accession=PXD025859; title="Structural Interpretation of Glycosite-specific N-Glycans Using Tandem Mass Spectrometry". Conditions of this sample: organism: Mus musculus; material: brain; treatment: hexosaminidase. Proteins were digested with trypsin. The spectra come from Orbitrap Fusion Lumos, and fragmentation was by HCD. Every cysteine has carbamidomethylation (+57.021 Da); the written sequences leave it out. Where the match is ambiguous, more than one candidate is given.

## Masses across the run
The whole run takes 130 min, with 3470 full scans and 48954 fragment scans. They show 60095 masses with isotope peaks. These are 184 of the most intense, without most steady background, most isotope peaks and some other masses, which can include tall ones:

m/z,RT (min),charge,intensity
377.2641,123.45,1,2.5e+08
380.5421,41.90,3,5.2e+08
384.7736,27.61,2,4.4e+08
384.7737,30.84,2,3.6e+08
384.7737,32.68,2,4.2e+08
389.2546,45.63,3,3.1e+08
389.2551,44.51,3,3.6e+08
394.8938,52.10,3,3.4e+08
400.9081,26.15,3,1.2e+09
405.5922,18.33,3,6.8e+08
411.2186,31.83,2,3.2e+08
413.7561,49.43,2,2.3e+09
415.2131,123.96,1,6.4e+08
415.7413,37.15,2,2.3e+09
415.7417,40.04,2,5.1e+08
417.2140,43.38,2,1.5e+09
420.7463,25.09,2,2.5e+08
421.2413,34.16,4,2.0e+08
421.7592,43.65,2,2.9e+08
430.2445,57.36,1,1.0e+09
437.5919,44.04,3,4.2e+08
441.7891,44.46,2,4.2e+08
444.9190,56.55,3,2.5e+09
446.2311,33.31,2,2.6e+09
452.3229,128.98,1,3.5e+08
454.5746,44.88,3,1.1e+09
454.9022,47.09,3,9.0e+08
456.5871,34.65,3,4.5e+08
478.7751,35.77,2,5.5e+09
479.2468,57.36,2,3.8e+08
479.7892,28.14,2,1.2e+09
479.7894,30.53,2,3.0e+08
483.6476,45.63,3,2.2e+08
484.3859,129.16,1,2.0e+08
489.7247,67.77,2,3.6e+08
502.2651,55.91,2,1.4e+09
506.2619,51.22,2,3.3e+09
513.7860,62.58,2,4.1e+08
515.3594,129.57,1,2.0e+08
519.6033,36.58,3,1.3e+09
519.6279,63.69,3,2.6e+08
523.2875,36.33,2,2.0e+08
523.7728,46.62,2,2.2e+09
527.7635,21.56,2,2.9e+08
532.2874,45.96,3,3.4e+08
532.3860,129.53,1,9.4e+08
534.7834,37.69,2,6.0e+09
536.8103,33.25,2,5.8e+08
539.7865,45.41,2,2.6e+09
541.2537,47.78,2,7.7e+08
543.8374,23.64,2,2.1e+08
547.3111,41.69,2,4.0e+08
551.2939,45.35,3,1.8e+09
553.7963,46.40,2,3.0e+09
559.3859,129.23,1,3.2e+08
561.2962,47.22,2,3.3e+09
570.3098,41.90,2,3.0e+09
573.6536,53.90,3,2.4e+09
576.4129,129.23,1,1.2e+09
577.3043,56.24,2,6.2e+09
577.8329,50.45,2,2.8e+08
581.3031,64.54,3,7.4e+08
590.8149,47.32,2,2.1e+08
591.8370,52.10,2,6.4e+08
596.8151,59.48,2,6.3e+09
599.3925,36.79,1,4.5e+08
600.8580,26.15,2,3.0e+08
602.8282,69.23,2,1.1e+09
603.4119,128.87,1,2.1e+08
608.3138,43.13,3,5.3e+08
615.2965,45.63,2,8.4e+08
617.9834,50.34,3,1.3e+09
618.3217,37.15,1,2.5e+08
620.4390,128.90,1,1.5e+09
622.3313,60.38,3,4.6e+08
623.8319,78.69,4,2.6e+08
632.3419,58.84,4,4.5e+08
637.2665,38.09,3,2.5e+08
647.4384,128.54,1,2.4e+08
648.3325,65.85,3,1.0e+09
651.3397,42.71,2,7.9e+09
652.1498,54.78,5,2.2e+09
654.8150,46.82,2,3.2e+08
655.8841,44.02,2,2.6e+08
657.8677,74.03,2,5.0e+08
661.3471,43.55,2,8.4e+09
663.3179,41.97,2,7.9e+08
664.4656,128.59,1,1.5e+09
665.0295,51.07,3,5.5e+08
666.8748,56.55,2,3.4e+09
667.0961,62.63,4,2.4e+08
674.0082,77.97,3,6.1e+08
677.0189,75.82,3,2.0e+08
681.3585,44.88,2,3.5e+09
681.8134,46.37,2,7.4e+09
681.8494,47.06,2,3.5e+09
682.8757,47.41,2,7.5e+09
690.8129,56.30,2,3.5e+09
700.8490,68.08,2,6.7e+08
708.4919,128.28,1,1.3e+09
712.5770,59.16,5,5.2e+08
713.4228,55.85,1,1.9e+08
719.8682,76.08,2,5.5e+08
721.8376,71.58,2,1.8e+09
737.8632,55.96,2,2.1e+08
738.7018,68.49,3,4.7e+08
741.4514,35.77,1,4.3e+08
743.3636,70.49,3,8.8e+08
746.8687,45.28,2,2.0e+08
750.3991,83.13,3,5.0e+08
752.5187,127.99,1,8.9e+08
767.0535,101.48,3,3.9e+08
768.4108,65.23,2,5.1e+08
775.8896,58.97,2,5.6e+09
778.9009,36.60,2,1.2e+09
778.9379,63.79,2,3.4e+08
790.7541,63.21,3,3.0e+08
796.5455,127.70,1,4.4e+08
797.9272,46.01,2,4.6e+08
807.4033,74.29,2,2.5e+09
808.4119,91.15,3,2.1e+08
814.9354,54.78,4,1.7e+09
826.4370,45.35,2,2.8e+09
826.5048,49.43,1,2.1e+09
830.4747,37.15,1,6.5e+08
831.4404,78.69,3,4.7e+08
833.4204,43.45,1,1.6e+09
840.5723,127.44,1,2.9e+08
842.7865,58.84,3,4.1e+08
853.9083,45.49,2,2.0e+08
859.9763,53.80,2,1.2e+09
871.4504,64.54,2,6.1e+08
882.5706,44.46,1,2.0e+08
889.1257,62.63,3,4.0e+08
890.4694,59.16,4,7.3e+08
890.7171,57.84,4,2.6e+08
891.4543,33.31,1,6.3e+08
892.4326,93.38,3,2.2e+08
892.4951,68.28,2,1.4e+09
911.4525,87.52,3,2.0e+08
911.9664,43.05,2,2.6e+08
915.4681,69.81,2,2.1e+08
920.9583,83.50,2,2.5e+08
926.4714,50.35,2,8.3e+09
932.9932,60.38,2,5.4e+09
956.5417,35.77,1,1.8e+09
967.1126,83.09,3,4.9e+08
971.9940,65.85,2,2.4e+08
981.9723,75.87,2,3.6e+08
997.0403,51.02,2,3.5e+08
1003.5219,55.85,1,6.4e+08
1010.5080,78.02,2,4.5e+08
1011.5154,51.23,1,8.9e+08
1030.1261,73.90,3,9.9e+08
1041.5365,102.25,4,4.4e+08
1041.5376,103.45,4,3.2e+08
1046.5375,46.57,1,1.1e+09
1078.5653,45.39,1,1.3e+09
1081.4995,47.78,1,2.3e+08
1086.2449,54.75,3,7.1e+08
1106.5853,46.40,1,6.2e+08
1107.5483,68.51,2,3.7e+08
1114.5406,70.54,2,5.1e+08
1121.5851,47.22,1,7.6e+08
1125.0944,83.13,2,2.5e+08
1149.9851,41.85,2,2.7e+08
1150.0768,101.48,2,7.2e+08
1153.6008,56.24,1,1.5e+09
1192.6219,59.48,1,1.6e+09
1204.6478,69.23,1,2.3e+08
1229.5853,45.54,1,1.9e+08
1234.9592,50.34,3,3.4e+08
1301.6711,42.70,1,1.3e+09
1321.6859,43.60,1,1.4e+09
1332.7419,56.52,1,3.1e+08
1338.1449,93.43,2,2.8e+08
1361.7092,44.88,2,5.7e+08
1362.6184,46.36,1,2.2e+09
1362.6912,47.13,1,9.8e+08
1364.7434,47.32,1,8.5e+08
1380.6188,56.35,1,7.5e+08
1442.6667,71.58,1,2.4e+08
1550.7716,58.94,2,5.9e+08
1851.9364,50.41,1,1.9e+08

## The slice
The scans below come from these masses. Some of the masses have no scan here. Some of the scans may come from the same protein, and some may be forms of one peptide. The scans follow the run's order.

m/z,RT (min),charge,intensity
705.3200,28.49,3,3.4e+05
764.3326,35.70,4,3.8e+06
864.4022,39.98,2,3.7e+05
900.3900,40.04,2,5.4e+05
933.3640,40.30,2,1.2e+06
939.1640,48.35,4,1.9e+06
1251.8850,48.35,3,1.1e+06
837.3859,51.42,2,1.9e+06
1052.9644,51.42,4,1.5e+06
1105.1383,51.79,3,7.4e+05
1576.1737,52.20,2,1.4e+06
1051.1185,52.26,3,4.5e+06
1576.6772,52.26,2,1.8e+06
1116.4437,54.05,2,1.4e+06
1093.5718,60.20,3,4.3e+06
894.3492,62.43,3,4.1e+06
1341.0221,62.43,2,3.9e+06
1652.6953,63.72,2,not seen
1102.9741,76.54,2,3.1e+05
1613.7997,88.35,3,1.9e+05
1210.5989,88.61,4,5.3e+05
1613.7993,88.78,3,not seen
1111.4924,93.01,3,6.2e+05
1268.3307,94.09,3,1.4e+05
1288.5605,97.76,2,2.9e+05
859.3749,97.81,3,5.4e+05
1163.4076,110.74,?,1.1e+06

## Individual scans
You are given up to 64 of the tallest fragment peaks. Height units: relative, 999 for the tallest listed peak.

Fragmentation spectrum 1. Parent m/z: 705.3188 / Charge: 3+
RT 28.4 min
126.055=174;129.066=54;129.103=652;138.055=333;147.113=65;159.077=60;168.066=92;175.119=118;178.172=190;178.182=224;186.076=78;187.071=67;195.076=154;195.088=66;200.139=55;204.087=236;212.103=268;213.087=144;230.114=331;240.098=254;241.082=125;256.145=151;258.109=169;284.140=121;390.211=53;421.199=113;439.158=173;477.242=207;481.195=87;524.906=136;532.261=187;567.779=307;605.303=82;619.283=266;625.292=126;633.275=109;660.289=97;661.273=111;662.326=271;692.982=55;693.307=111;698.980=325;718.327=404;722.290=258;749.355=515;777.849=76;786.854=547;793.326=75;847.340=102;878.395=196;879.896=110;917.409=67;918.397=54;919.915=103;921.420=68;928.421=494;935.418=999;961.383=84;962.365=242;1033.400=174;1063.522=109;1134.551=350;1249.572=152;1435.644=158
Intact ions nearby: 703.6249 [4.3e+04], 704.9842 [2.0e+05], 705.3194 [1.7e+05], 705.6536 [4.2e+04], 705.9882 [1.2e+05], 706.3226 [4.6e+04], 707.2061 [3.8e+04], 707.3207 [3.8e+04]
Peaks accounted for: 175.119 [y1 +R] | 390.211 [y3 +TN] | 477.242 [y4 +S] | 605.303 [y5 +Q] | 662.326 [y6 +G] | 749.355 [y7 +S] | 878.395 [y8 +E] | 935.418 [y9 +G] | 1063.522 [y10 +K] | 532.261 [y10++] | 1134.551 [y11 +A] | 567.779 [y11++] | 1249.572 [y12 +N(+0.98)] | 625.292 [y12++] | 1435.644 [y14 +GE] | 718.327 [y14++] | 786.854 [y15++ +H] | 879.896 [y16++ +W] | 928.421 [y17++ +P] | 619.283 [y17+++] | 258.109 [b2 +QE] | 917.409 [y9-H2O] | 918.397 [y9-NH3] | 777.849 [y15-H2O++] | 919.915 [y17-NH3++] | 240.098 [b2-H2O] | 241.082 [b2-NH3] | 660.289 [b5-H2O] | 661.273 [b5-NH3] | 847.340 [b7-NH3] | 961.383 [b8-H2O] | 962.365 [b8-NH3] | 481.195 [b8-H2O++] | 1033.400 [b9-NH3] | 230.114 [a2] | 698.980 [parent-H2O+++] | 159.077 [int(GE-CO)] | 187.071 [int(GE)] | 195.088 [int(HG)] | 200.139 [int(AK)] | 256.145 [int(PW-CO)] | 284.140 [int(PW)] | 421.199 [int(PWH)] | 439.158 [int(HGEN(+0.98))] | 722.290 [int(PWHGEN(+0.98))]
Match: QEPWHGEN(+0.98)AKGESGQSTNR via the M+1 peak
Match probability: 90%

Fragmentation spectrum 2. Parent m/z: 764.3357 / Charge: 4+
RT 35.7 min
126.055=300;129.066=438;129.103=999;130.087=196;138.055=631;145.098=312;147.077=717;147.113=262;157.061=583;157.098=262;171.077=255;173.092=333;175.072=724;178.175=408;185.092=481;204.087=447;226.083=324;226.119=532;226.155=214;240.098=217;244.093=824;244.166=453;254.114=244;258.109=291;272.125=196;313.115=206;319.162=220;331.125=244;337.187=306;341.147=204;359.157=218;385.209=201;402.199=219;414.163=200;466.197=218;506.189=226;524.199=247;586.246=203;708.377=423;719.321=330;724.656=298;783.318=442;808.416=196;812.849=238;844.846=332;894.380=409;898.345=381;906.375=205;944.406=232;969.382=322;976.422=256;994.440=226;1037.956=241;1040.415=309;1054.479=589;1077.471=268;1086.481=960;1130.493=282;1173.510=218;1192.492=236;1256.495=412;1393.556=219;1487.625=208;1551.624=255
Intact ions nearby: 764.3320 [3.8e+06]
Peaks accounted for: 147.113 [y1 +K] | 319.162 [y3 +GD] | 466.197 [y4 +M(+15.99)] | 783.318 [y7 +STE] | 898.345 [y8 +D] | 969.382 [y9 +A] | 1040.415 [y10 +A] | 1256.495 [y12 +SE] | 1393.556 [y13 +H] | 1551.624 [y15 +SA] | 844.846 [y16++ +H] | 894.380 [y17++ +V] | 994.440 [y19++ +TV] | 1037.956 [y20++ +S] | 1086.481 [y21++ +P] | 724.656 [y21+++] | 1173.510 [y23++ +SS] | 175.072 [b2 +SS] | 129.103 [y1-H2O] | 130.087 [y1-NH3] | 402.199 [y4-CH4SO] | 719.321 [y7-CH4SO] | 976.422 [y10-CH4SO] | 1192.492 [y12-CH4SO] | 1487.625 [y15-CH4SO] | 812.849 [y16-CH4SO++] | 1054.479 [y21-CH4SO++] | 1077.471 [y21-H2O++] | 157.061 [b2-H2O] | 244.093 [b3-H2O] | 331.125 [b4-H2O] | 147.077 [a2] | 145.098 [int(TA-CO)] | 157.098 [int(SP-CO)] | 173.092 [int(TA)] | 185.092 [int(SP)] | 254.114 [int(SSP-H2O)] | 258.109 [int(AAD)] | 272.125 [int(SSP)] | 359.157 [int(SSSP)] | 385.209 [int(PSTV)]
Match: SSSSTTASSSPSTVVHSAHSEAADSTEM(+15.99)GDK
Match probability: 99%

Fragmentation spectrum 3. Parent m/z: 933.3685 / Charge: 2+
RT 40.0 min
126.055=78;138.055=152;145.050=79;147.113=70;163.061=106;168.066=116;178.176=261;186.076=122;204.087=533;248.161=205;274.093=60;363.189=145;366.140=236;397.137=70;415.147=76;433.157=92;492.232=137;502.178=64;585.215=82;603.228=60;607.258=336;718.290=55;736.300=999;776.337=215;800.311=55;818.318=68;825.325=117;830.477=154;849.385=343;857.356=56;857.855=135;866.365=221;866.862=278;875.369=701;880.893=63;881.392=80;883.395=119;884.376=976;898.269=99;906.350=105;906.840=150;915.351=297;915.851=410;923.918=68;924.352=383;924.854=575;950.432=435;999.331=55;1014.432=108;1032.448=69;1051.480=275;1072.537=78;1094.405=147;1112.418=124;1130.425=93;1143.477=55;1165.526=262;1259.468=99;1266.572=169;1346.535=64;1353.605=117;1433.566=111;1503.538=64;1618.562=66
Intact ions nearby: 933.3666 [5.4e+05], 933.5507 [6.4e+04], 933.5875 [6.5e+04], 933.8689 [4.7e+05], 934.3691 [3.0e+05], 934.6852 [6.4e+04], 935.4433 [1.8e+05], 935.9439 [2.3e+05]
Peaks accounted for: 147.113 [y1 +K] | 248.161 [y2 +T] | 363.189 [y3 +D] | 492.232 [y4 +E] | 607.258 [y5 +D] | 736.300 [y6 +E] | 849.385 [y7 +I] | 950.432 [y8 +T] | 1051.480 [y9 +T] | 1165.526 [y10 +N] | 1266.572 [y11 +T] | 1433.566 [y12 +S(+79.97)] | 825.325 [y14++ +SE] | 433.157 [b4] | 1130.425 [b10] | 1259.468 [b11 +E] | 1503.538 [b13 +DE] | 1618.562 [b14 +D] | 718.290 [y6-H2O] | 776.337 [y14-H3PO4++] | 415.147 [b4-H2O] | 502.178 [b5-H3PO4] | 603.228 [b6-H3PO4] | 818.318 [b8-H3PO4] | 999.331 [b9-H2O] | 1032.448 [b10-H3PO4] | 1112.418 [b10-H2O] | 884.376 [parent-H3PO4++] | 924.352 [parent-H2O++] | 924.854 [parent-NH3++]
Match: ESSES(+79.97)TNTTIEDEDTK
Match probability: 90%

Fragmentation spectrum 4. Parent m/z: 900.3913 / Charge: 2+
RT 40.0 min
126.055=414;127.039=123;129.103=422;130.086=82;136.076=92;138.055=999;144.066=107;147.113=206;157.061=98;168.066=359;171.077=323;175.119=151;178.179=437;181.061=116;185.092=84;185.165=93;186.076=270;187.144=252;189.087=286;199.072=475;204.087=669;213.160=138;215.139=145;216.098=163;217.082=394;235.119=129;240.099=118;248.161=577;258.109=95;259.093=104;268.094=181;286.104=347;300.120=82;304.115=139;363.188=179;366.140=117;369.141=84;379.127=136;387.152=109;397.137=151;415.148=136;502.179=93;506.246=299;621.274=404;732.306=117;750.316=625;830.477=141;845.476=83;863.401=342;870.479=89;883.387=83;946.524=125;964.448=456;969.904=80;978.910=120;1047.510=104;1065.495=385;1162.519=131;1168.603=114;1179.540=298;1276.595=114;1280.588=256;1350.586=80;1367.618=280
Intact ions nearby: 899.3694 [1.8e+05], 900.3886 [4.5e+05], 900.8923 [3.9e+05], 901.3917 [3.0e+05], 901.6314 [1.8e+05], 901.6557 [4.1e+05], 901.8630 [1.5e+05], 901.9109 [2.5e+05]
Relative to scan 3, the neutral mass is about 65.95 Da lighter. Recurring here: scan 3's y1, y2 and y3. Shifted by that mass: that scan's y12 to 1367.618.
Peaks accounted for: 147.113 [y1 +K] | 248.161 [y2 +T] | 363.188 [y3 +D] | 506.246 [y4 +E(+14.02)] | 621.274 [y5 +D] | 750.316 [y6 +E] | 863.401 [y7 +I] | 964.448 [y8 +T] | 1065.495 [y9 +T] | 1179.540 [y10 +N] | 1280.588 [y11 +T] | 1367.618 [y12 +S] | 217.082 [b2 +ES] | 304.115 [b3 +S] | 129.103 [y1-H2O] | 130.086 [y1-NH3] | 732.306 [y6-H2O] | 1162.519 [y10-NH3] | 1350.586 [y12-NH3] | 199.072 [b2-H2O] | 286.104 [b3-H2O] | 415.148 [b4-H2O] | 502.179 [b5-H2O] | 189.087 [a2] | 187.144 [int(TI-CO)] | 215.139 [int(TI)] | 216.098 [int(TN)] | 259.093 [int(DE(+14.02))]
Match: ESSESTNTTIEDE(+14.02)DTK
Match probability: 85%

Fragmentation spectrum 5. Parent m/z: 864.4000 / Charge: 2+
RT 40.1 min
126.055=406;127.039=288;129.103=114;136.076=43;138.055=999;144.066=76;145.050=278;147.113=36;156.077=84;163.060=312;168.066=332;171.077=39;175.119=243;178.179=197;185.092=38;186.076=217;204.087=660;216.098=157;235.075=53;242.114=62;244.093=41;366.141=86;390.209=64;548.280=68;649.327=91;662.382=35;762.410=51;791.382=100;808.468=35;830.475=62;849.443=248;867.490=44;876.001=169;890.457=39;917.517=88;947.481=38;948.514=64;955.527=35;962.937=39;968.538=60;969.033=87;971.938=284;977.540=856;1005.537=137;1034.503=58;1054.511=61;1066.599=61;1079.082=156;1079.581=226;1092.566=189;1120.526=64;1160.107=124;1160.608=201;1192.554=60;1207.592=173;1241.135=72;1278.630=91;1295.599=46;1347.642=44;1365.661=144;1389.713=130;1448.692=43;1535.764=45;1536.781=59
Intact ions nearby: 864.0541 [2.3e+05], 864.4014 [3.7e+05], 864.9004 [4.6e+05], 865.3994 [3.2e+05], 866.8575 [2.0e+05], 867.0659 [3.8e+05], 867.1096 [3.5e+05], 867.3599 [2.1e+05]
Peaks accounted for: 175.119 [y1 +R] | 390.209 [y3 +SQ] | 548.280 [y5 +SA] | 649.327 [y6 +T] | 762.410 [y7 +L] | 849.443 [y8 +S] | 948.514 [y9 +V] | 1005.537 [y10 +G] | 1092.566 [y11 +S] | 1207.592 [y12 +D] | 1278.630 [y13 +A] | 1365.661 [y14 +S] | 216.098 [b2 +SQ] | 1347.642 [y14-H2O] | 1448.692 [y15-CH4SO]
Match: SQM(+15.99)SADSGVSLTSASQR
Match probability: 99%

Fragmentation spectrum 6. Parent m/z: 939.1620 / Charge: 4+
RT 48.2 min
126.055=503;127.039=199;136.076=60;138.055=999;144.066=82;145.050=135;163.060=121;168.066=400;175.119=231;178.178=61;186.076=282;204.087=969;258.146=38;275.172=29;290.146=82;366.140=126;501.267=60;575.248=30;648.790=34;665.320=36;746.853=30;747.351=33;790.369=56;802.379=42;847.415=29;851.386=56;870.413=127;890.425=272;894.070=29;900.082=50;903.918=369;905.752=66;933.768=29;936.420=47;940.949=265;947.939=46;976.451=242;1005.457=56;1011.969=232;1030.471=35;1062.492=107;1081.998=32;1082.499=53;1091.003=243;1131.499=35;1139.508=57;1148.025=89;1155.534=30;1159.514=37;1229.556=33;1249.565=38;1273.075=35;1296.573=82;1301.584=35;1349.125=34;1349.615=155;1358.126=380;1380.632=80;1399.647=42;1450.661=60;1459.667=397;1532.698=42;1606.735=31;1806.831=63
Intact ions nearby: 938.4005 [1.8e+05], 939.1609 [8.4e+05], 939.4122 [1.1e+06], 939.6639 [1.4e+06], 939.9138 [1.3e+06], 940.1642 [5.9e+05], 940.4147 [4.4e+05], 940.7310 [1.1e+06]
Peaks accounted for: 175.119 [y1 +R] | 290.146 [y2 +D] | 851.386 [y7] | 665.320 [y11++] | 746.853 [y12++ +Y] | 790.369 [y13++ +S] | 890.425 [y15++ +SL] | 947.939 [y16++ +D] | 976.451 [y17++ +G] | 1011.969 [y18++ +A] | 1062.492 [y19++ +T] | 1091.003 [y20++ +G] | 1148.025 [y21++ +N] | 1229.556 [y22++ +Y] | 1273.075 [y23++ +S] | 1301.584 [y24++ +G] | 258.146 [b3 +IGS] | 1081.998 [y20-H2O++] | 1082.499 [y20-NH3++] | 1139.508 [y21-NH3++] | 575.248 [b6-NH3] | 138.055 [HexNAc fragment] | 144.066 [HexNAc fragment] | 168.066 [HexNAc-2H2O] | 186.076 [HexNAc-H2O] | 204.087 [HexNAc] | 366.140 [HexHexNAc] | 905.752 [Y0+++] | 1358.126 [Y0++] | 1459.667 [Y1++] | 1532.698 [Y1+Fuc++] | 136.076 [immonium Y] | 747.351 [y12++ iso1]
Match: IGSYN(+1038.38)GTAGDSLSYHQGRPFSTEDR
Match probability: 90%

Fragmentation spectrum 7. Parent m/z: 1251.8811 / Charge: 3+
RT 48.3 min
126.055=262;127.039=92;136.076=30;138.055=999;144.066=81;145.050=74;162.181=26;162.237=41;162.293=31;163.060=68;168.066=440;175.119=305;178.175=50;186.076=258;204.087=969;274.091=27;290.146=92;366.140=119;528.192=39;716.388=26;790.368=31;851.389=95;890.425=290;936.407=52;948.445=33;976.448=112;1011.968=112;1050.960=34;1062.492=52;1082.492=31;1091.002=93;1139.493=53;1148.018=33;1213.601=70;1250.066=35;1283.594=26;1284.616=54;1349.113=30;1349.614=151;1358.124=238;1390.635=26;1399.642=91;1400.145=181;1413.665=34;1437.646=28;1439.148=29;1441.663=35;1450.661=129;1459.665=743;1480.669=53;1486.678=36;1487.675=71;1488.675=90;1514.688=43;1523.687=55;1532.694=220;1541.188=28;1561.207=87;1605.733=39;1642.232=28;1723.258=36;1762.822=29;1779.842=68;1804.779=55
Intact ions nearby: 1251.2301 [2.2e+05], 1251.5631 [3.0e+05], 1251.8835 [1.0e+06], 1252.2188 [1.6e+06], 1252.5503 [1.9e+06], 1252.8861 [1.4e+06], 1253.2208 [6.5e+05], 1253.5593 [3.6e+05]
Peaks accounted for: 175.119 [y1 +R] | 290.146 [y2 +D] | 851.389 [y7] | 790.368 [y13++] | 1779.842 [y15 +SL] | 890.425 [y15++] | 976.448 [y17++ +GD] | 1011.968 [y18++ +A] | 1062.492 [y19++ +T] | 1091.002 [y20++ +G] | 1148.018 [y21++ +N] | 936.407 [b10] | 1523.687 [b15] | 1762.822 [y15-NH3] | 1082.492 [y20-NH3++] | 138.055 [HexNAc fragment] | 144.066 [HexNAc fragment] | 168.066 [HexNAc-2H2O] | 186.076 [HexNAc-H2O] | 204.087 [HexNAc] | 366.140 [HexHexNAc] | 528.192 [Hex2HexNAc] | 1358.124 [Y0++] | 1459.665 [Y1++] | 1532.694 [Y1+Fuc++] | 1561.207 [Y2++] | 1642.232 [Y3++] | 1723.258 [Y4++] | 136.076 [immonium Y]
Match: IGSYN(+1038.38)GTAGDSLSYHQGRPFSTEDR
Match probability: 90%

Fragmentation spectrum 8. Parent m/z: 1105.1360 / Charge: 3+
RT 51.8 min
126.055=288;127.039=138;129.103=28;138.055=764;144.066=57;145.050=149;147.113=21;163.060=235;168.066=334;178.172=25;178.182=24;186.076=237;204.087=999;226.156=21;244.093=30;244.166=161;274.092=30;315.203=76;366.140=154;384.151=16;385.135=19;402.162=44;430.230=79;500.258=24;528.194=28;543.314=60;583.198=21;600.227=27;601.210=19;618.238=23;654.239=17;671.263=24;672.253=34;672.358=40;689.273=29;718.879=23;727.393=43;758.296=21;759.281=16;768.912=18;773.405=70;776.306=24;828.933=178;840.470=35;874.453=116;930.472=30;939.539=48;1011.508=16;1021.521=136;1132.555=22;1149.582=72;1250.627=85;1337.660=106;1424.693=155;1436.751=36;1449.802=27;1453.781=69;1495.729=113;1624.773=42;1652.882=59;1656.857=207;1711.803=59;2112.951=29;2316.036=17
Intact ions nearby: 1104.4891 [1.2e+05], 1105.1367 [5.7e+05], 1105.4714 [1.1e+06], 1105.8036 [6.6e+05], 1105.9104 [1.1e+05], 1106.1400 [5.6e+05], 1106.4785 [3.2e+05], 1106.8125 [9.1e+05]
Peaks accounted for: 147.113 [y1 +K] | 244.166 [y2 +P] | 315.203 [y3 +A] | 430.230 [y4 +D] | 543.314 [y5 +I] | 672.358 [y6 +E] | 773.405 [y7 +T] | 874.453 [y8 +T] | 1021.521 [y9 +F] | 1149.582 [y10 +Q] | 1250.627 [y11 +T] | 1337.660 [y12 +S] | 1424.693 [y13 +S] | 1495.729 [y14 +A] | 1624.773 [y15 +E] | 1711.803 [y16 +S] | 402.162 [b4] | 618.238 [b6 +SE] | 689.273 [b7 +A] | 776.306 [b8 +S] | 129.103 [y1-H2O] | 226.156 [y2-H2O] | 1132.555 [y10-NH3] | 384.151 [b4-H2O] | 385.135 [b4-NH3] | 600.227 [b6-H2O] | 601.210 [b6-NH3] | 671.263 [b7-H2O] | 672.253 [b7-NH3] | 758.296 [b8-H2O] | 759.281 [b8-NH3] | 138.055 [HexNAc fragment] | 144.066 [HexNAc fragment] | 168.066 [HexNAc-2H2O] | 186.076 [HexNAc-H2O] | 204.087 [HexNAc] | 366.140 [HexHexNAc] | 528.194 [Hex2HexNAc] | 2112.951 [Y0] | 2316.036 [Y1] | 244.093 [int(NE)]
Match: GTNESEASSTQFTTEIDAPK, glycosylated (about 1200 Da of glycan, composition uncertain)
Match probability: 90%

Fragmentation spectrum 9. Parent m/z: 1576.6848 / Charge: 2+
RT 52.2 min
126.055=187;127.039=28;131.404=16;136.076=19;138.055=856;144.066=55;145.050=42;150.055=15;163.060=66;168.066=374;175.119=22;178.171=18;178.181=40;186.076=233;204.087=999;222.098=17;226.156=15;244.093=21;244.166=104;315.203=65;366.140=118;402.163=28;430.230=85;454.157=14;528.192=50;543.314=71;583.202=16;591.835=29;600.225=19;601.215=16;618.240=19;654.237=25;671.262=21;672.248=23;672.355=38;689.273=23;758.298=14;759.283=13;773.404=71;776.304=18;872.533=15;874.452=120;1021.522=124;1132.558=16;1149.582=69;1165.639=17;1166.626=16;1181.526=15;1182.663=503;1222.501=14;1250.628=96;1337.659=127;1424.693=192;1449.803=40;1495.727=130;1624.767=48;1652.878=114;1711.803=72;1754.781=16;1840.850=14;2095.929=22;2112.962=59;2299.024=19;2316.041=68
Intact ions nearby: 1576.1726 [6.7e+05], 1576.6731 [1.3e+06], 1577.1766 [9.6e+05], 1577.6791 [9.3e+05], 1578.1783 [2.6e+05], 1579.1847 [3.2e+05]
Peaks accounted for: 244.166 [y2 +PK] | 315.203 [y3 +A] | 430.230 [y4 +D] | 543.314 [y5 +I] | 672.355 [y6 +E] | 773.404 [y7 +T] | 874.452 [y8 +T] | 1021.522 [y9 +F] | 1149.582 [y10 +Q] | 1250.628 [y11 +T] | 1337.659 [y12 +S] | 1424.693 [y13 +S] | 1495.727 [y14 +A] | 1624.767 [y15 +E] | 1711.803 [y16 +S] | 1840.850 [y17 +E] | 402.163 [b4] | 618.240 [b6 +SE] | 689.273 [b7 +A] | 776.304 [b8 +S] | 226.156 [y2-H2O] | 1132.558 [y10-NH3] | 600.225 [b6-H2O] | 601.215 [b6-NH3] | 671.262 [b7-H2O] | 672.248 [b7-NH3] | 758.298 [b8-H2O] | 759.283 [b8-NH3] | 138.055 [HexNAc fragment] | 144.066 [HexNAc fragment] | 168.066 [HexNAc-2H2O] | 186.076 [HexNAc-H2O] | 204.087 [HexNAc] | 366.140 [HexHexNAc] | 528.192 [Hex2HexNAc] | 2112.962 [Y0] | 2316.041 [Y1] | 244.093 [int(NE)]
Match: GTNESEASSTQFTTEIDAPK, glycosylated (about 1038 Da of glycan, composition uncertain), taking the precursor as the M+1 isotope peak
Match probability: 90%

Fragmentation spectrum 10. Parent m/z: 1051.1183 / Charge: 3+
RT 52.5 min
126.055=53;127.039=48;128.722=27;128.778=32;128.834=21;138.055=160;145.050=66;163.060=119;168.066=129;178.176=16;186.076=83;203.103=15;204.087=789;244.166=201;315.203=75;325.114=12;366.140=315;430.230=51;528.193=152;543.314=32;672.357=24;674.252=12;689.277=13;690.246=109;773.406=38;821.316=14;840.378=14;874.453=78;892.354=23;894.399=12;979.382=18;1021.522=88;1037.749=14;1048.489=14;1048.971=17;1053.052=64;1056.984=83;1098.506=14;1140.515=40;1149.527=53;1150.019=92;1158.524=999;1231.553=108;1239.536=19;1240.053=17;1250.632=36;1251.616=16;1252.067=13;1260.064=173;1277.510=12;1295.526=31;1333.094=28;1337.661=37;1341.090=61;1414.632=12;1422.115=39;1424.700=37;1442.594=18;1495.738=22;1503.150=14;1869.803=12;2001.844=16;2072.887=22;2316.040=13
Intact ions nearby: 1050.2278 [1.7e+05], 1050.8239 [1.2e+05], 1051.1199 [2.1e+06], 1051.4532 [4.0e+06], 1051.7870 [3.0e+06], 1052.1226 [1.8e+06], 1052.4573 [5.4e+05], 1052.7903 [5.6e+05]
Peaks accounted for: 244.166 [y2 +PK] | 315.203 [y3 +A] | 430.230 [y4 +D] | 543.314 [y5 +I] | 672.357 [y6 +E] | 773.406 [y7 +T] | 874.453 [y8 +T] | 1021.522 [y9 +F] | 1250.632 [y11 +TQ] | 1337.661 [y12 +S] | 1424.700 [y13 +S] | 1495.738 [y14 +A] | 689.277 [b7] | 1869.803 [b18] | 138.055 [HexNAc fragment] | 168.066 [HexNAc-2H2O] | 186.076 [HexNAc-H2O] | 204.087 [HexNAc] | 366.140 [HexHexNAc] | 528.193 [Hex2HexNAc] | 840.378 [Y2+++] | 894.399 [Y3+++] | 1056.984 [Y0++] | 1158.524 [Y1++] | 1231.553 [Y1+Fuc++] | 1260.064 [Y2++] | 1333.094 [Y2+Fuc++] | 1341.090 [Y3++] | 1422.115 [Y4++] | 1503.150 [Y5++] | 2316.040 [Y1] | 203.103 [int(TT)]
Match: GTN(+1038.38)ESEASSTQFTTEIDAPK
Match probability: 90%

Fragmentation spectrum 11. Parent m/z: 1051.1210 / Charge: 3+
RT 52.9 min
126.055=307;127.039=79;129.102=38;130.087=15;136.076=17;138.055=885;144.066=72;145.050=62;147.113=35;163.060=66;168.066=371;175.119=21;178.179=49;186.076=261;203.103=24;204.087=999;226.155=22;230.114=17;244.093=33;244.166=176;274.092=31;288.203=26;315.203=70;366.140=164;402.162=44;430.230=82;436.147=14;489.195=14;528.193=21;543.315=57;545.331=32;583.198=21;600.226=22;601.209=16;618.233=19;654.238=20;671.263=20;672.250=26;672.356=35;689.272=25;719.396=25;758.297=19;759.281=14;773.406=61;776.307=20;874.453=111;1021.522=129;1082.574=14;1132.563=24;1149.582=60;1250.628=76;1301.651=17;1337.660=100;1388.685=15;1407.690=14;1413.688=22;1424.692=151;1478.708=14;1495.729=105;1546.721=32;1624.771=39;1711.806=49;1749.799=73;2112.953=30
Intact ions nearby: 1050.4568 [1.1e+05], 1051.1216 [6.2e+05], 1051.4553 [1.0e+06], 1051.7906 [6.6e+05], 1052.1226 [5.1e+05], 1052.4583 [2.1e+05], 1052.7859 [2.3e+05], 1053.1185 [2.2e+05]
Peaks accounted for: none
Match: unidentified

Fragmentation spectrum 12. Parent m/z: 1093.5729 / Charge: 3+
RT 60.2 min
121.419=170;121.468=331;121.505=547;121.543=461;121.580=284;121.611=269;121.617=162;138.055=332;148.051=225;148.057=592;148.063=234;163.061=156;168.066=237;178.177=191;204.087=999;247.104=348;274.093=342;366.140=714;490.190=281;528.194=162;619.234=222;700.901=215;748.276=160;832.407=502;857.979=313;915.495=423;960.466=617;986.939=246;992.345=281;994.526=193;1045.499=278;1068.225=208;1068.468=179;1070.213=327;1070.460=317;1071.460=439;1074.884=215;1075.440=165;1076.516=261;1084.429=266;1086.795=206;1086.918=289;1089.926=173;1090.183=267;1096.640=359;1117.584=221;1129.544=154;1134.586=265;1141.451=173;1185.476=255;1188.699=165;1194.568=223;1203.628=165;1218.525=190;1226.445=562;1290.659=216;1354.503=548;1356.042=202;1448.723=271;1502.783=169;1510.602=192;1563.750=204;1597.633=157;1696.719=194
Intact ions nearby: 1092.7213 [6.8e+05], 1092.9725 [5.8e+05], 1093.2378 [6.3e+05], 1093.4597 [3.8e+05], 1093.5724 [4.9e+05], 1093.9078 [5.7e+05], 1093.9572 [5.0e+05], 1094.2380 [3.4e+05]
Peaks accounted for: 1203.628 [y11] | 1290.659 [y12 +S] | 1448.723 [y14 +GT] | 1563.750 [y15 +N(+0.98)] | 1045.499 [y21++] | 1129.544 [y23++ +PA] | 700.901 [b13++] | 857.979 [b17++] | 915.495 [b18++ +N(+0.98)] | 994.526 [b20++ +GT]
Match: KKPTPIQLNPAPDGSAVN(+0.98)GTSSAETNLEALQK via the M+1 peak
Match probability: 30%

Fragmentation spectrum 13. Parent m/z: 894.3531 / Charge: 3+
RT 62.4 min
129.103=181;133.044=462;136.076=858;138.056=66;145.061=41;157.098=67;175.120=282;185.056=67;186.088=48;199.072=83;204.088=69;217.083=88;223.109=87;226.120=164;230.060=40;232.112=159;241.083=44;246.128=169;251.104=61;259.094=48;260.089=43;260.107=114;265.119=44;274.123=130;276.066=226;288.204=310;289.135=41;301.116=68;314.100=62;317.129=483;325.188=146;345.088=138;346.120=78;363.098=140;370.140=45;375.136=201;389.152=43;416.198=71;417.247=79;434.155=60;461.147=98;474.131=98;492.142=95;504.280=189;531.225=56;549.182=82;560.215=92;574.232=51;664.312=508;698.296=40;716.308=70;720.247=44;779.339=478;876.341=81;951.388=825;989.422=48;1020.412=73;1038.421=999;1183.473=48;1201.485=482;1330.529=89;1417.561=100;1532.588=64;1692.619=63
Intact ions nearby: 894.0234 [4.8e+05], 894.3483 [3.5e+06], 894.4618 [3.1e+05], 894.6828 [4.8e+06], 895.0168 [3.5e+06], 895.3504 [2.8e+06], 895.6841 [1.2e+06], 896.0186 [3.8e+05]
Peaks accounted for: 175.120 [y1 +R] | 288.204 [y2 +L] | 417.247 [y3 +E] | 504.280 [y4 +S] | 664.312 [y5 +C] | 779.339 [y6 +D] | 951.388 [y8 +GD] | 1038.421 [y9 +S] | 1201.485 [y10 +Y] | 1330.529 [y11 +E] | 1417.561 [y12 +S] | 1532.588 [y13 +D] | 1692.619 [y14 +C] | 157.098 [b2 +GV] | 317.129 [b3 +C] | 416.198 [b4 +V] | 531.225 [b5 +D] | 716.308 [b7 +GQ] | 876.341 [b8 +C] | 989.422 [b9 +I] | 1020.412 [y9-H2O] | 1183.473 [y10-H2O] | 698.296 [b7-H2O] | 129.103 [a2] | 289.135 [a3] | 145.061 [int(SG)] | 186.088 [int(GQ)] | 199.072 [int(SE-H2O)] | 217.083 [int(SE)] | 223.109 [int(YS-CO)] | 232.112 [int(VC-CO)] | 246.128 [int(CI-CO)] | 251.104 [int(YS)] | 260.089 [int(SGD)] | 260.107 [int(VC)] | 274.123 [int(CI)] | 276.066 [int(CD)] | 301.116 [int(DGQ)] | 345.088 [int(CDS-H2O)] | 346.120 [int(GQC)] | 363.098 [int(CDS)] | 375.136 [int(CVD)] | 389.152 [int(ICD)] | 434.155 [int(CIC)] | 461.147 [int(DGQC)] | 492.142 [int(CDSE)] | 549.182 [int(CICD)] | 133.044 [immonium C(cam)] | 136.076 [immonium Y]
Match: GVCVDGQCICDSEYSGDDCSELR
Match probability: 99%

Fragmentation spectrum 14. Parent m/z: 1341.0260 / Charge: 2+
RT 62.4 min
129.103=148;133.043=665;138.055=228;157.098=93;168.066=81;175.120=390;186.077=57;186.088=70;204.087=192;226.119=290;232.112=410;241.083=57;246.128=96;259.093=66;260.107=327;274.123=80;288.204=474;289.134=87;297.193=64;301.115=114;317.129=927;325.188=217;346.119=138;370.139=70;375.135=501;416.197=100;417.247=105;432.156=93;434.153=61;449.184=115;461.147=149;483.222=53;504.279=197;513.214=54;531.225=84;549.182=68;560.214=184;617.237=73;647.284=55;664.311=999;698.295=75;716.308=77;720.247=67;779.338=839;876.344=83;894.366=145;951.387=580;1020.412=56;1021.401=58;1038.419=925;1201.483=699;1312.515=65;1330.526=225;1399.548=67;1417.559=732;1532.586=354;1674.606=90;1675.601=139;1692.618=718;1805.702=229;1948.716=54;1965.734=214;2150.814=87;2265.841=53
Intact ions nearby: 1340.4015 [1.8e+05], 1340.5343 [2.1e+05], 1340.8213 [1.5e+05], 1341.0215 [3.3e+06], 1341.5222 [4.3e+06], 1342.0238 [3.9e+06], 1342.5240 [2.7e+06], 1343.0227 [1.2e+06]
Same neutral mass as scan 13, at another charge and at about the same time. Shared peaks include scan 13's y6, y8, y9, y10, y11, y12, y13 and y14.
Peaks accounted for: 175.120 [y1 +R] | 288.204 [y2 +L] | 417.247 [y3 +E] | 504.279 [y4 +S] | 664.311 [y5 +C] | 779.338 [y6 +D] | 894.366 [y7 +D] | 951.387 [y8 +G] | 1038.419 [y9 +S] | 1201.483 [y10 +Y] | 1330.526 [y11 +E] | 1417.559 [y12 +S] | 1532.586 [y13 +D] | 1692.618 [y14 +C] | 1805.702 [y15 +I] | 1965.734 [y16 +C] | 2150.814 [y18 +GQ] | 2265.841 [y19 +D] | 1312.515 [y22++ +VCV] | 157.098 [b2 +GV] | 317.129 [b3 +C] | 416.197 [b4 +V] | 531.225 [b5 +D] | 716.308 [b7 +GQ] | 876.344 [b8 +C] | 647.284 [y5-NH3] | 1020.412 [y9-H2O] | 1021.401 [y9-NH3] | 1399.548 [y12-H2O] | 1674.606 [y14-H2O] | 1675.601 [y14-NH3] | 1948.716 [y16-NH3] | 513.214 [b5-H2O] | 698.295 [b7-H2O] | 129.103 [a2] | 289.134 [a3] | 186.088 [int(GQ)] | 232.112 [int(VC-CO)] | 246.128 [int(CI-CO)] | 260.107 [int(VC)] | 274.123 [int(CI)] | 301.115 [int(DGQ)] | 346.119 [int(GQC)] | 375.135 [int(CVD)] | 432.156 [int(CVDG)] | 434.153 [int(CIC)] | 461.147 [int(DGQC)] | 549.182 [int(CICD)] | 133.043 [immonium C(cam)]
Match: GVCVDGQCICDSEYSGDDCSELR
Match probability: 99%

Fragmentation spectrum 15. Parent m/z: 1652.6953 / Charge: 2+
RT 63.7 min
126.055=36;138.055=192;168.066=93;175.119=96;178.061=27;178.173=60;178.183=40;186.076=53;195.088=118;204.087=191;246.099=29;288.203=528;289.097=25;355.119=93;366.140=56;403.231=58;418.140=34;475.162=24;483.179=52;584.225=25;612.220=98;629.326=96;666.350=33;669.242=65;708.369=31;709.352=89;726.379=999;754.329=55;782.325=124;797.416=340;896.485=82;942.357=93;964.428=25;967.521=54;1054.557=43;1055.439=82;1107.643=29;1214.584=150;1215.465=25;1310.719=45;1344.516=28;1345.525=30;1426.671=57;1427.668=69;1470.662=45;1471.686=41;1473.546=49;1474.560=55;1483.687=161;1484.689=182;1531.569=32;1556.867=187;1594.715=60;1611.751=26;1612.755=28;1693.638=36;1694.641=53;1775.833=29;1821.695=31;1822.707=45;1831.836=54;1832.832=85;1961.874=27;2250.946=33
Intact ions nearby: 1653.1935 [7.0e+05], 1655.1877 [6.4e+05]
Peaks accounted for: 175.119 [y1 +R] | 288.203 [y2 +L] | 403.231 [y3 +D] | 629.326 [y5 +PE] | 726.379 [y6 +P] | 797.416 [y7 +A] | 896.485 [y8 +V] | 967.521 [y9 +A] | 1054.557 [y10 +S] | 1214.584 [y11 +C] | 1426.671 [y13 +PD] | 1483.687 [y14 +G] | 1611.751 [y15 +Q] | 1831.836 [y17 +GY] | 195.088 [b2 +GH] | 355.119 [b3 +C] | 483.179 [b4 +Q] | 612.220 [b5 +E] | 669.242 [b6 +G] | 782.325 [b7 +L] | 942.357 [b8 +C] | 1055.439 [b9 +I] | 1215.465 [b10 +C] | 1344.516 [b11 +E] | 1473.546 [b12 +E] | 1693.638 [b14 +GY] | 1821.695 [b15 +Q] | 708.369 [y6-H2O] | 709.352 [y6-NH3] | 1594.715 [y15-NH3] | 584.225 [a5] | 754.329 [a7] | 289.097 [int(CQ)] | 418.140 [int(CQE)] | 475.162 [int(CQEG)] | 1345.525 [b11 iso1] | 1427.668 [y13 iso1] | 1474.560 [b12 iso1] | 1484.689 [y14 iso1] | 1612.755 [y15 iso1] | 1694.641 [b14 iso1] | 1822.707 [b15 iso1] | 1832.832 [y17 iso1]
Match: GHCQEGLCICEEGYQGPDCSAVAPPEDLR
Match probability: 99%

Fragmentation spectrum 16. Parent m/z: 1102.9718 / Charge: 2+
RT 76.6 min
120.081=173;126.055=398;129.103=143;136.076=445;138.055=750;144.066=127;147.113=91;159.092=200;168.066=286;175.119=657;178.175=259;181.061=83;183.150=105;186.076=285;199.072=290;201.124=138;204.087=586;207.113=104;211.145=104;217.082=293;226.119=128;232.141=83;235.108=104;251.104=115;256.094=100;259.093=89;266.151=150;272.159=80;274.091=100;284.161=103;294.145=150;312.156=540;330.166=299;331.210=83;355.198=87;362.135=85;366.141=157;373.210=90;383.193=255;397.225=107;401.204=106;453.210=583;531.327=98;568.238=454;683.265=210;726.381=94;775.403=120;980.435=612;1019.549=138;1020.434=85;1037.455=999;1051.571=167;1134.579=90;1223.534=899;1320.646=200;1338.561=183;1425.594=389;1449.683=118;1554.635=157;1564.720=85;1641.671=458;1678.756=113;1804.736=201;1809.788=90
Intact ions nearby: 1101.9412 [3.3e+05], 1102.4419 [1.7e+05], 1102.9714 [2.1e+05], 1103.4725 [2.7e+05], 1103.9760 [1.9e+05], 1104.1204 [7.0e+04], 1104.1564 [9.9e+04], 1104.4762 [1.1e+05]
Peaks accounted for: 175.119 [y1 +R] | 453.210 [y3 +YD] | 568.238 [y4 +D] | 683.265 [y5 +D] | 980.435 [y8 +PSL] | 1037.455 [y9 +G] | 1223.534 [y10 +W] | 1338.561 [y11 +D] | 1425.594 [y12 +S] | 1554.635 [y13 +E] | 1641.671 [y14 +S] | 1804.736 [y15 +Y] | 217.082 [b2 +ES] | 330.166 [b3 +L] | 401.204 [b4 +A] | 1020.434 [y9-NH3] | 199.072 [b2-H2O] | 312.156 [b3-H2O] | 383.193 [b4-H2O] | 373.210 [a4] | 201.124 [int(SL)] | 207.113 [int(AY-CO)] | 235.108 [int(AY)] | 251.104 [int(YS)] | 272.159 [int(SLA)] | 355.198 [int(GPSL)] | 136.076 [immonium Y] | 159.092 [immonium W]
Match: ESLAYSESDWGPSLDDYDR
Match probability: 99%

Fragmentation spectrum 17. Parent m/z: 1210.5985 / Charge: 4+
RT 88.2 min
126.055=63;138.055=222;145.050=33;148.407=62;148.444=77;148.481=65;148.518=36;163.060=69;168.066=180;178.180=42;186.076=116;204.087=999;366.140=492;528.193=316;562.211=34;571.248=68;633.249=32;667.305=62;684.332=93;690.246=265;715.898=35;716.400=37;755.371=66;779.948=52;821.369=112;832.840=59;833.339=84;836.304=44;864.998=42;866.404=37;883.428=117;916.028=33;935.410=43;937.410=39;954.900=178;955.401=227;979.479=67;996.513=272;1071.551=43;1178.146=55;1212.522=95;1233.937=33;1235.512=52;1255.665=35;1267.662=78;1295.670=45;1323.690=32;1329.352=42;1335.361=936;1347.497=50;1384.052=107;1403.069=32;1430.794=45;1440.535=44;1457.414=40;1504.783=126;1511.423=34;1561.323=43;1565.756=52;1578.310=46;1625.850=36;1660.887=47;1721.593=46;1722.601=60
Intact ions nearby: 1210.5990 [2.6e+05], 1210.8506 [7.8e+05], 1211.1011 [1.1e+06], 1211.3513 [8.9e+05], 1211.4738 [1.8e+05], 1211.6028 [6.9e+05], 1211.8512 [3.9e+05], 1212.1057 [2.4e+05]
Peaks accounted for: 1430.794 [y13] | 715.898 [y13++] | 779.948 [y14++ +K] | 864.998 [y16++ +GL] | 571.248 [b6] | 684.332 [b7 +I] | 755.371 [b8 +A] | 883.428 [b9 +Q] | 996.513 [b10 +L] | 667.305 [b7-NH3] | 866.404 [b9-NH3] | 979.479 [b10-NH3] | 1565.756 [b16-NH3] | 138.055 [HexNAc fragment] | 168.066 [HexNAc-2H2O] | 186.076 [HexNAc-H2O] | 204.087 [HexNAc] | 366.140 [HexHexNAc] | 528.193 [Hex2HexNAc] | 1267.662 [Y0+++] | 1335.361 [Y1+++] | 1384.052 [Y1+Fuc+++] | 716.400 [y13++ iso1]
Match: NNEGGVIAQLPSDVTSFN(+1038.38)QTGLKPGEEYIVNVVALK
Match probability: 90%

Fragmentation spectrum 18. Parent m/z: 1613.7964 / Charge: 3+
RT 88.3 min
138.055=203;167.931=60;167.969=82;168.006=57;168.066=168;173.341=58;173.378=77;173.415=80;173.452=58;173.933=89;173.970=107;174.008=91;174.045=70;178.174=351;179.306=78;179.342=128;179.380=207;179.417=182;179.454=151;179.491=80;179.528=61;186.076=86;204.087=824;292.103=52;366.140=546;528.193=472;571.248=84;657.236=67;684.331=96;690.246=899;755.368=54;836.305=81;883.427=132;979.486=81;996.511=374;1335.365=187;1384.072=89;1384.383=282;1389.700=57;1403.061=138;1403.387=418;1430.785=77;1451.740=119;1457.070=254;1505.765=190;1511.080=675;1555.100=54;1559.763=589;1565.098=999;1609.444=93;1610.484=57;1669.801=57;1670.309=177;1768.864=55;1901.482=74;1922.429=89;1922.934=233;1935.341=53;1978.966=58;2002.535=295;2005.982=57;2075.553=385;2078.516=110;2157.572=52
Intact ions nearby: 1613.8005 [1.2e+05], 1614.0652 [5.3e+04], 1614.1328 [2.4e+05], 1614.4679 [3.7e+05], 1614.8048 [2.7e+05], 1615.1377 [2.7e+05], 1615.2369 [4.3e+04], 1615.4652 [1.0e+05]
Peaks accounted for: none
Match: unidentified

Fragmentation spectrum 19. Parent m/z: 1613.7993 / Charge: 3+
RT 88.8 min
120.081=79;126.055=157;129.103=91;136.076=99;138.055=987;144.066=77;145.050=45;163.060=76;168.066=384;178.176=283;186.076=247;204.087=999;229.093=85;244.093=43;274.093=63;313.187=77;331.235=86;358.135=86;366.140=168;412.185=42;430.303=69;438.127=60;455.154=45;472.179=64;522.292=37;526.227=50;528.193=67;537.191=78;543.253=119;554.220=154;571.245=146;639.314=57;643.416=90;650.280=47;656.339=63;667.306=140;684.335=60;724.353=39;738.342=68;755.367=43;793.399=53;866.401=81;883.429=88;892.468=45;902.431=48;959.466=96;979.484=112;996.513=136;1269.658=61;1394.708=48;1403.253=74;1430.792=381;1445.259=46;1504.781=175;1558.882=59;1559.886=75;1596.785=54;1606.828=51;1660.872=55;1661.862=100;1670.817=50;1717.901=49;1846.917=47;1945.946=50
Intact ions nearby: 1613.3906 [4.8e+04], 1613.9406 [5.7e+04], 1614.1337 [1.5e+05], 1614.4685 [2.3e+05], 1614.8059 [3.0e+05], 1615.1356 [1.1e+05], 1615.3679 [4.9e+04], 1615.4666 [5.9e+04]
Peaks accounted for: none
Match: unidentified

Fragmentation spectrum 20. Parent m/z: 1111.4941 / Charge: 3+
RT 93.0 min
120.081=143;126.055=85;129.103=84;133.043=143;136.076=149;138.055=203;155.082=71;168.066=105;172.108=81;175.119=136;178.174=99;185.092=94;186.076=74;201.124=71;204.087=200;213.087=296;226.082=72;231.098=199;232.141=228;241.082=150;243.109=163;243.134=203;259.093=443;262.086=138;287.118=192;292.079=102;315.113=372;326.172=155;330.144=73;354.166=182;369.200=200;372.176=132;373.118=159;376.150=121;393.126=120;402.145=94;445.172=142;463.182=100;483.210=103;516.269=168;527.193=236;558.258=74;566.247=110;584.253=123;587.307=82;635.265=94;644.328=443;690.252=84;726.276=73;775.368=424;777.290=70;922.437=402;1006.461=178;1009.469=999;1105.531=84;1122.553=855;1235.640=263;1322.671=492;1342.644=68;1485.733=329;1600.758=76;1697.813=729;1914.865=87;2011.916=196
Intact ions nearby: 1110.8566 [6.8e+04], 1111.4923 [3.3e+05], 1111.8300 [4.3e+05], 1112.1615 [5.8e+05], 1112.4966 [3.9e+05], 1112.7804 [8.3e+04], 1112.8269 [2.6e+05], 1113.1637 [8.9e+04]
Peaks accounted for: 175.119 [y1 +R] | 232.141 [y2 +G] | 369.200 [y3 +H] | 516.269 [y4 +F] | 587.307 [y5 +A] | 644.328 [y6 +G] | 775.368 [y7 +M] | 922.437 [y8 +F] | 1009.469 [y9 +S] | 1122.553 [y10 +L] | 1235.640 [y11 +I] | 1322.671 [y12 +S] | 1485.733 [y13 +Y] | 1600.758 [y14 +D] | 1697.813 [y15 +P] | 1914.865 [y17 +GC] | 2011.916 [y18 +P] | 1006.461 [y18++] | 259.093 [b2 +EE] | 372.176 [b3 +L] | 1105.531 [y10-NH3] | 241.082 [b2-H2O] | 354.166 [b3-H2O] | 483.210 [b4-H2O] | 584.253 [b5-H2O] | 231.098 [a2] | 155.082 [int(PG)] | 185.092 [int(SP)] | 201.124 [int(SI)] | 213.087 [int(PD)] | 243.109 [int(NQ)] | 243.134 [int(EL)] | 262.086 [int(TC)] | 292.079 [int(CM)] | 315.113 [int(PGC)] | 330.144 [int(NQS)] | 373.118 [int(CPD)] | 376.150 [int(PDY)] | 393.126 [int(TCM)] | 402.145 [int(SPGC)] | 463.182 [int(PDYS)] | 527.193 [int(PGCPD)] | 690.252 [int(PGCPDY)] | 120.081 [immonium F] | 133.043 [immonium C(cam)] | 136.076 [immonium Y]
Match: EELETCMVNQSPGCPDYSILSFMGAFHGR
Match probability: 55%
Other candidates: EELETCM(+15.99)VNQAPGCPDYSILSFMGAFHGR (prob. 40%)
More than one peptide fits the precursor and some of the fragments.

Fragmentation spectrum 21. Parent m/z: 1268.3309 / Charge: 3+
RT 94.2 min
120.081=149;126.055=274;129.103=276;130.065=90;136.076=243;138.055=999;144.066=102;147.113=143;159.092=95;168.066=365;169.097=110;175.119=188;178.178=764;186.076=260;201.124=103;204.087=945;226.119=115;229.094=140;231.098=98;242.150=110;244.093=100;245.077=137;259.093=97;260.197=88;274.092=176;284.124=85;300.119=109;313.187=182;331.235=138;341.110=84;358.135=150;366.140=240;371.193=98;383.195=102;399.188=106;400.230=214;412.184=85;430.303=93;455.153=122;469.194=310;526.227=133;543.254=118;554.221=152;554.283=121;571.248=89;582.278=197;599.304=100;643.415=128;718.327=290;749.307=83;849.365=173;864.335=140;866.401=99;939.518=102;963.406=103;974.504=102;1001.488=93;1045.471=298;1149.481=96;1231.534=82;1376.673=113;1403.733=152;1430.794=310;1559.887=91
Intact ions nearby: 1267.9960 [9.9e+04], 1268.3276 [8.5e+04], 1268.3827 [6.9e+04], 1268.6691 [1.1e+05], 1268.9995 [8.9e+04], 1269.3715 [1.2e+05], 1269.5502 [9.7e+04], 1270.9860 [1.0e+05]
Peaks accounted for: 147.113 [y1 +K] | 260.197 [y2 +L] | 331.235 [y3 +A] | 430.303 [y4 +V] | 643.415 [y6 +NV] | 1430.794 [y13] | 1403.733 [y26++] | 229.094 [b2 +NN] | 358.135 [b3 +E] | 571.248 [b6 +GGV] | 129.103 [y1-H2O] | 341.110 [b3-NH3] | 455.153 [b5-NH3] | 554.221 [b6-NH3] | 866.401 [b9-NH3] | 1376.673 [b14-H2O] | 543.254 [a6] | 244.093 [int(EGG)] | 284.124 [int(PGE)] | 300.119 [int(PSD)] | 313.187 [int(IAQ)] | 399.188 [int(PSDV)] | 120.081 [immonium F] | 136.076 [immonium Y]
Match: NNEGGVIAQLPSDVTSFN(+0.98)QTGLKPGEEYIVNVVALK via the M+1 peak
Match probability: 70%
Other candidates: NNEGGVIAQLPSDVTSFNQ(+0.98)TGLKPGEEYIVNVVALK via the M+1 peak (prob. 15%)

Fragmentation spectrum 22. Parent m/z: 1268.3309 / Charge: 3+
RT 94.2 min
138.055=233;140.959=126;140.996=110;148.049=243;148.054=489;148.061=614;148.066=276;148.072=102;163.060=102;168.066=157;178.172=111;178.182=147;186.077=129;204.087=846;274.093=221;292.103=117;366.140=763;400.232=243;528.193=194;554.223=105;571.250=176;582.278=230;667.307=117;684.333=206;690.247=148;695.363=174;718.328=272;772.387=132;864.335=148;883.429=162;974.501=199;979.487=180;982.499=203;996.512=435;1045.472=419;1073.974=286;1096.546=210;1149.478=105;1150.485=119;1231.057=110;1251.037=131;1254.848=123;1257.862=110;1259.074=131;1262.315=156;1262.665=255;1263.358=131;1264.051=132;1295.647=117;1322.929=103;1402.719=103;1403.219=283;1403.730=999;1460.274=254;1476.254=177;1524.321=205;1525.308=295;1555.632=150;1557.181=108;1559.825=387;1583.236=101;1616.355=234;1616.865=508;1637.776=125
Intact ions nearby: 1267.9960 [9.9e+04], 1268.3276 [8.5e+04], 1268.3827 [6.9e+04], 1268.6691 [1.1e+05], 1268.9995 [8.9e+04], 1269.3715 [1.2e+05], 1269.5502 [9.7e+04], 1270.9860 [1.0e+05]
Peaks accounted for: 1403.730 [y26++] | 1460.274 [y27++ +L] | 1524.321 [y28++ +Q] | 1559.825 [y29++ +A] | 1616.355 [y30++ +I] | 571.250 [b6] | 684.333 [b7 +I] | 883.429 [b9 +AQ] | 996.512 [b10 +L] | 554.223 [b6-NH3] | 667.307 [b7-NH3] | 979.487 [b10-NH3] | 1262.315 [parent-NH3+++] | 1616.865 [y30++ iso1]
Match: NNEGGVIAQLPSDVTSFNQTGLKPGEEYIVN(+0.98)VVALK via the M+1 peak
Match probability: 30%
Other candidates: NNEGGVIAQLPSDVTSFN(+0.98)QTGLKPGEEYIVNVVALK via the M+1 peak (prob. 25%)

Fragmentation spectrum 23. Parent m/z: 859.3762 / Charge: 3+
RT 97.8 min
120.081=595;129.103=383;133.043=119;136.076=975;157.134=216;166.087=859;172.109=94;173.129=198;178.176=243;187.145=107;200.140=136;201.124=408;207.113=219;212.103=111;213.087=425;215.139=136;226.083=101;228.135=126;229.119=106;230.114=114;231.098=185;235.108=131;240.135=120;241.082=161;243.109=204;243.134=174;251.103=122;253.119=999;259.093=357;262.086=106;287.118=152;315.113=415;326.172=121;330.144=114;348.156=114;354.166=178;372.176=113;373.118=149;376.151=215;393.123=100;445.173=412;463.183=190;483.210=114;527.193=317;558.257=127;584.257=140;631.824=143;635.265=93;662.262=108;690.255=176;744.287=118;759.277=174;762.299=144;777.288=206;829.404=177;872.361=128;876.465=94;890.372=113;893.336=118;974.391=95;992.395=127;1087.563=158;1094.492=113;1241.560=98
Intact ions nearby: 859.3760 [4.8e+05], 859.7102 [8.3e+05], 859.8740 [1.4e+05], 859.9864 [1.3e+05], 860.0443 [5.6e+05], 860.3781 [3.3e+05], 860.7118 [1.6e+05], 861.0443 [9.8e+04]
Peaks accounted for: 166.087 [y1 +F] | 253.119 [y2 +S] | 259.093 [b2 +EE] | 372.176 [b3 +L] | 762.299 [b6 +ETC] | 893.336 [b7 +M] | 235.108 [y2-H2O] | 241.082 [b2-H2O] | 354.166 [b3-H2O] | 483.210 [b4-H2O] | 584.257 [b5-H2O] | 744.287 [b6-H2O] | 974.391 [b8-H2O] | 231.098 [a2] | 315.113 [int(PGC)] | 330.144 [int(NQS)] | 373.118 [int(CPD)] | 376.151 [int(PDY)] | 393.123 [int(TCM)] | 463.183 [int(PDYS)] | 527.193 [int(PGCPD)] | 690.255 [int(PGCPDY)] | 120.081 [immonium F] | 133.043 [immonium C(cam)] | 136.076 [immonium Y]
Match: EELETCMVNQSPGCPDYSILSF
Match probability: 90%

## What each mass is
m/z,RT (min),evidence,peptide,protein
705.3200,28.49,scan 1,QEPWHGEN(+0.98)AKGESGQSTNR via the M+1 peak,SEMG1
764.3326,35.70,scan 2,SSSSTTASSSPSTVVHSAHSEAADSTEM(+15.99)GDK,Madd
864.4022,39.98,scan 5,SQM(+15.99)SADSGVSLTSASQR,Madd
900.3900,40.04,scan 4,ESSESTNTTIEDE(+14.02)DTK,Camk2a
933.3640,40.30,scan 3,ESSES(+79.97)TNTTIEDEDTK,Camk2a
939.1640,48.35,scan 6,IGSYN(+1038.38)GTAGDSLSYHQGRPFSTEDR,Tnr
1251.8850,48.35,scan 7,IGSYN(+1038.38)GTAGDSLSYHQGRPFSTEDR,Tnr
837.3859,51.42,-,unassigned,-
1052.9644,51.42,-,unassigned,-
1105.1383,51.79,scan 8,GTNESEASSTQFTTEIDAPK plus an N-glycan near 1200 Da; its composition is open,Tnr
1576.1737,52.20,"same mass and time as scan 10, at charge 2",GTN(+1038.38)ESEASSTQFTTEIDAPK,Tnr
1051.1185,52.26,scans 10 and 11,GTN(+1038.38)ESEASSTQFTTEIDAPK,Tnr
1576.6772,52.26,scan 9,"GTNESEASSTQFTTEIDAPK, glycosylated (about 1038 Da of glycan, composition uncertain), taking the precursor as the M+1 isotope peak",Tnr
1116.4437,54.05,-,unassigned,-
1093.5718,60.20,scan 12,KKPTPIQLNPAPDGSAVN(+0.98)GTSSAETNLEALQK via the M+1 peak (only a guess),"Map2k1, if the peptide is right"
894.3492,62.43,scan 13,GVCVDGQCICDSEYSGDDCSELR,Tnr
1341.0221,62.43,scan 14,GVCVDGQCICDSEYSGDDCSELR,Tnr
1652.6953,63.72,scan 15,GHCQEGLCICEEGYQGPDCSAVAPPEDLR,Tnr
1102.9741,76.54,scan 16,ESLAYSESDWGPSLDDYDR,Pak5
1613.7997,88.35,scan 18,unassigned,-
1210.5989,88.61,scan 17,NNEGGVIAQLPSDVTSFN(+1038.38)QTGLKPGEEYIVNVVALK,Tnr
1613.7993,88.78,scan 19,unassigned,-
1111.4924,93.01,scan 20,EELETCMVNQSPGCPDYSILSFMGAFHGR (uncertain),"Abat, if the peptide is right"
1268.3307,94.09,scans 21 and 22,NNEGGVIAQLPSDVTSFN(+0.98)QTGLKPGEEYIVNVVALK via the M+1 peak (uncertain),Tnr
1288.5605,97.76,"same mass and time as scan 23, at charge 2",EELETCMVNQSPGCPDYSILSF,Abat
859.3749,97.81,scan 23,EELETCMVNQSPGCPDYSILSF,Abat
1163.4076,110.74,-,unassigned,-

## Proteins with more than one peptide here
- Scans 2 and 5: 2 peptides of MAP kinase-activating death domain protein (Madd, Q80U28). These scans cover residues 699-729 and 1156-1172 of its 1577 residues.
- Scans 6, 7, 8, 9, 10, 13, 14, 15, 17 and 21: 5 peptides of Tenascin-R (Tnr, Q8BYI9). These scans cover residues 212-234, 305-333, 453-488, 579-598 and 1257-1281 of its 1358 residues. Scan 22 may belong here too.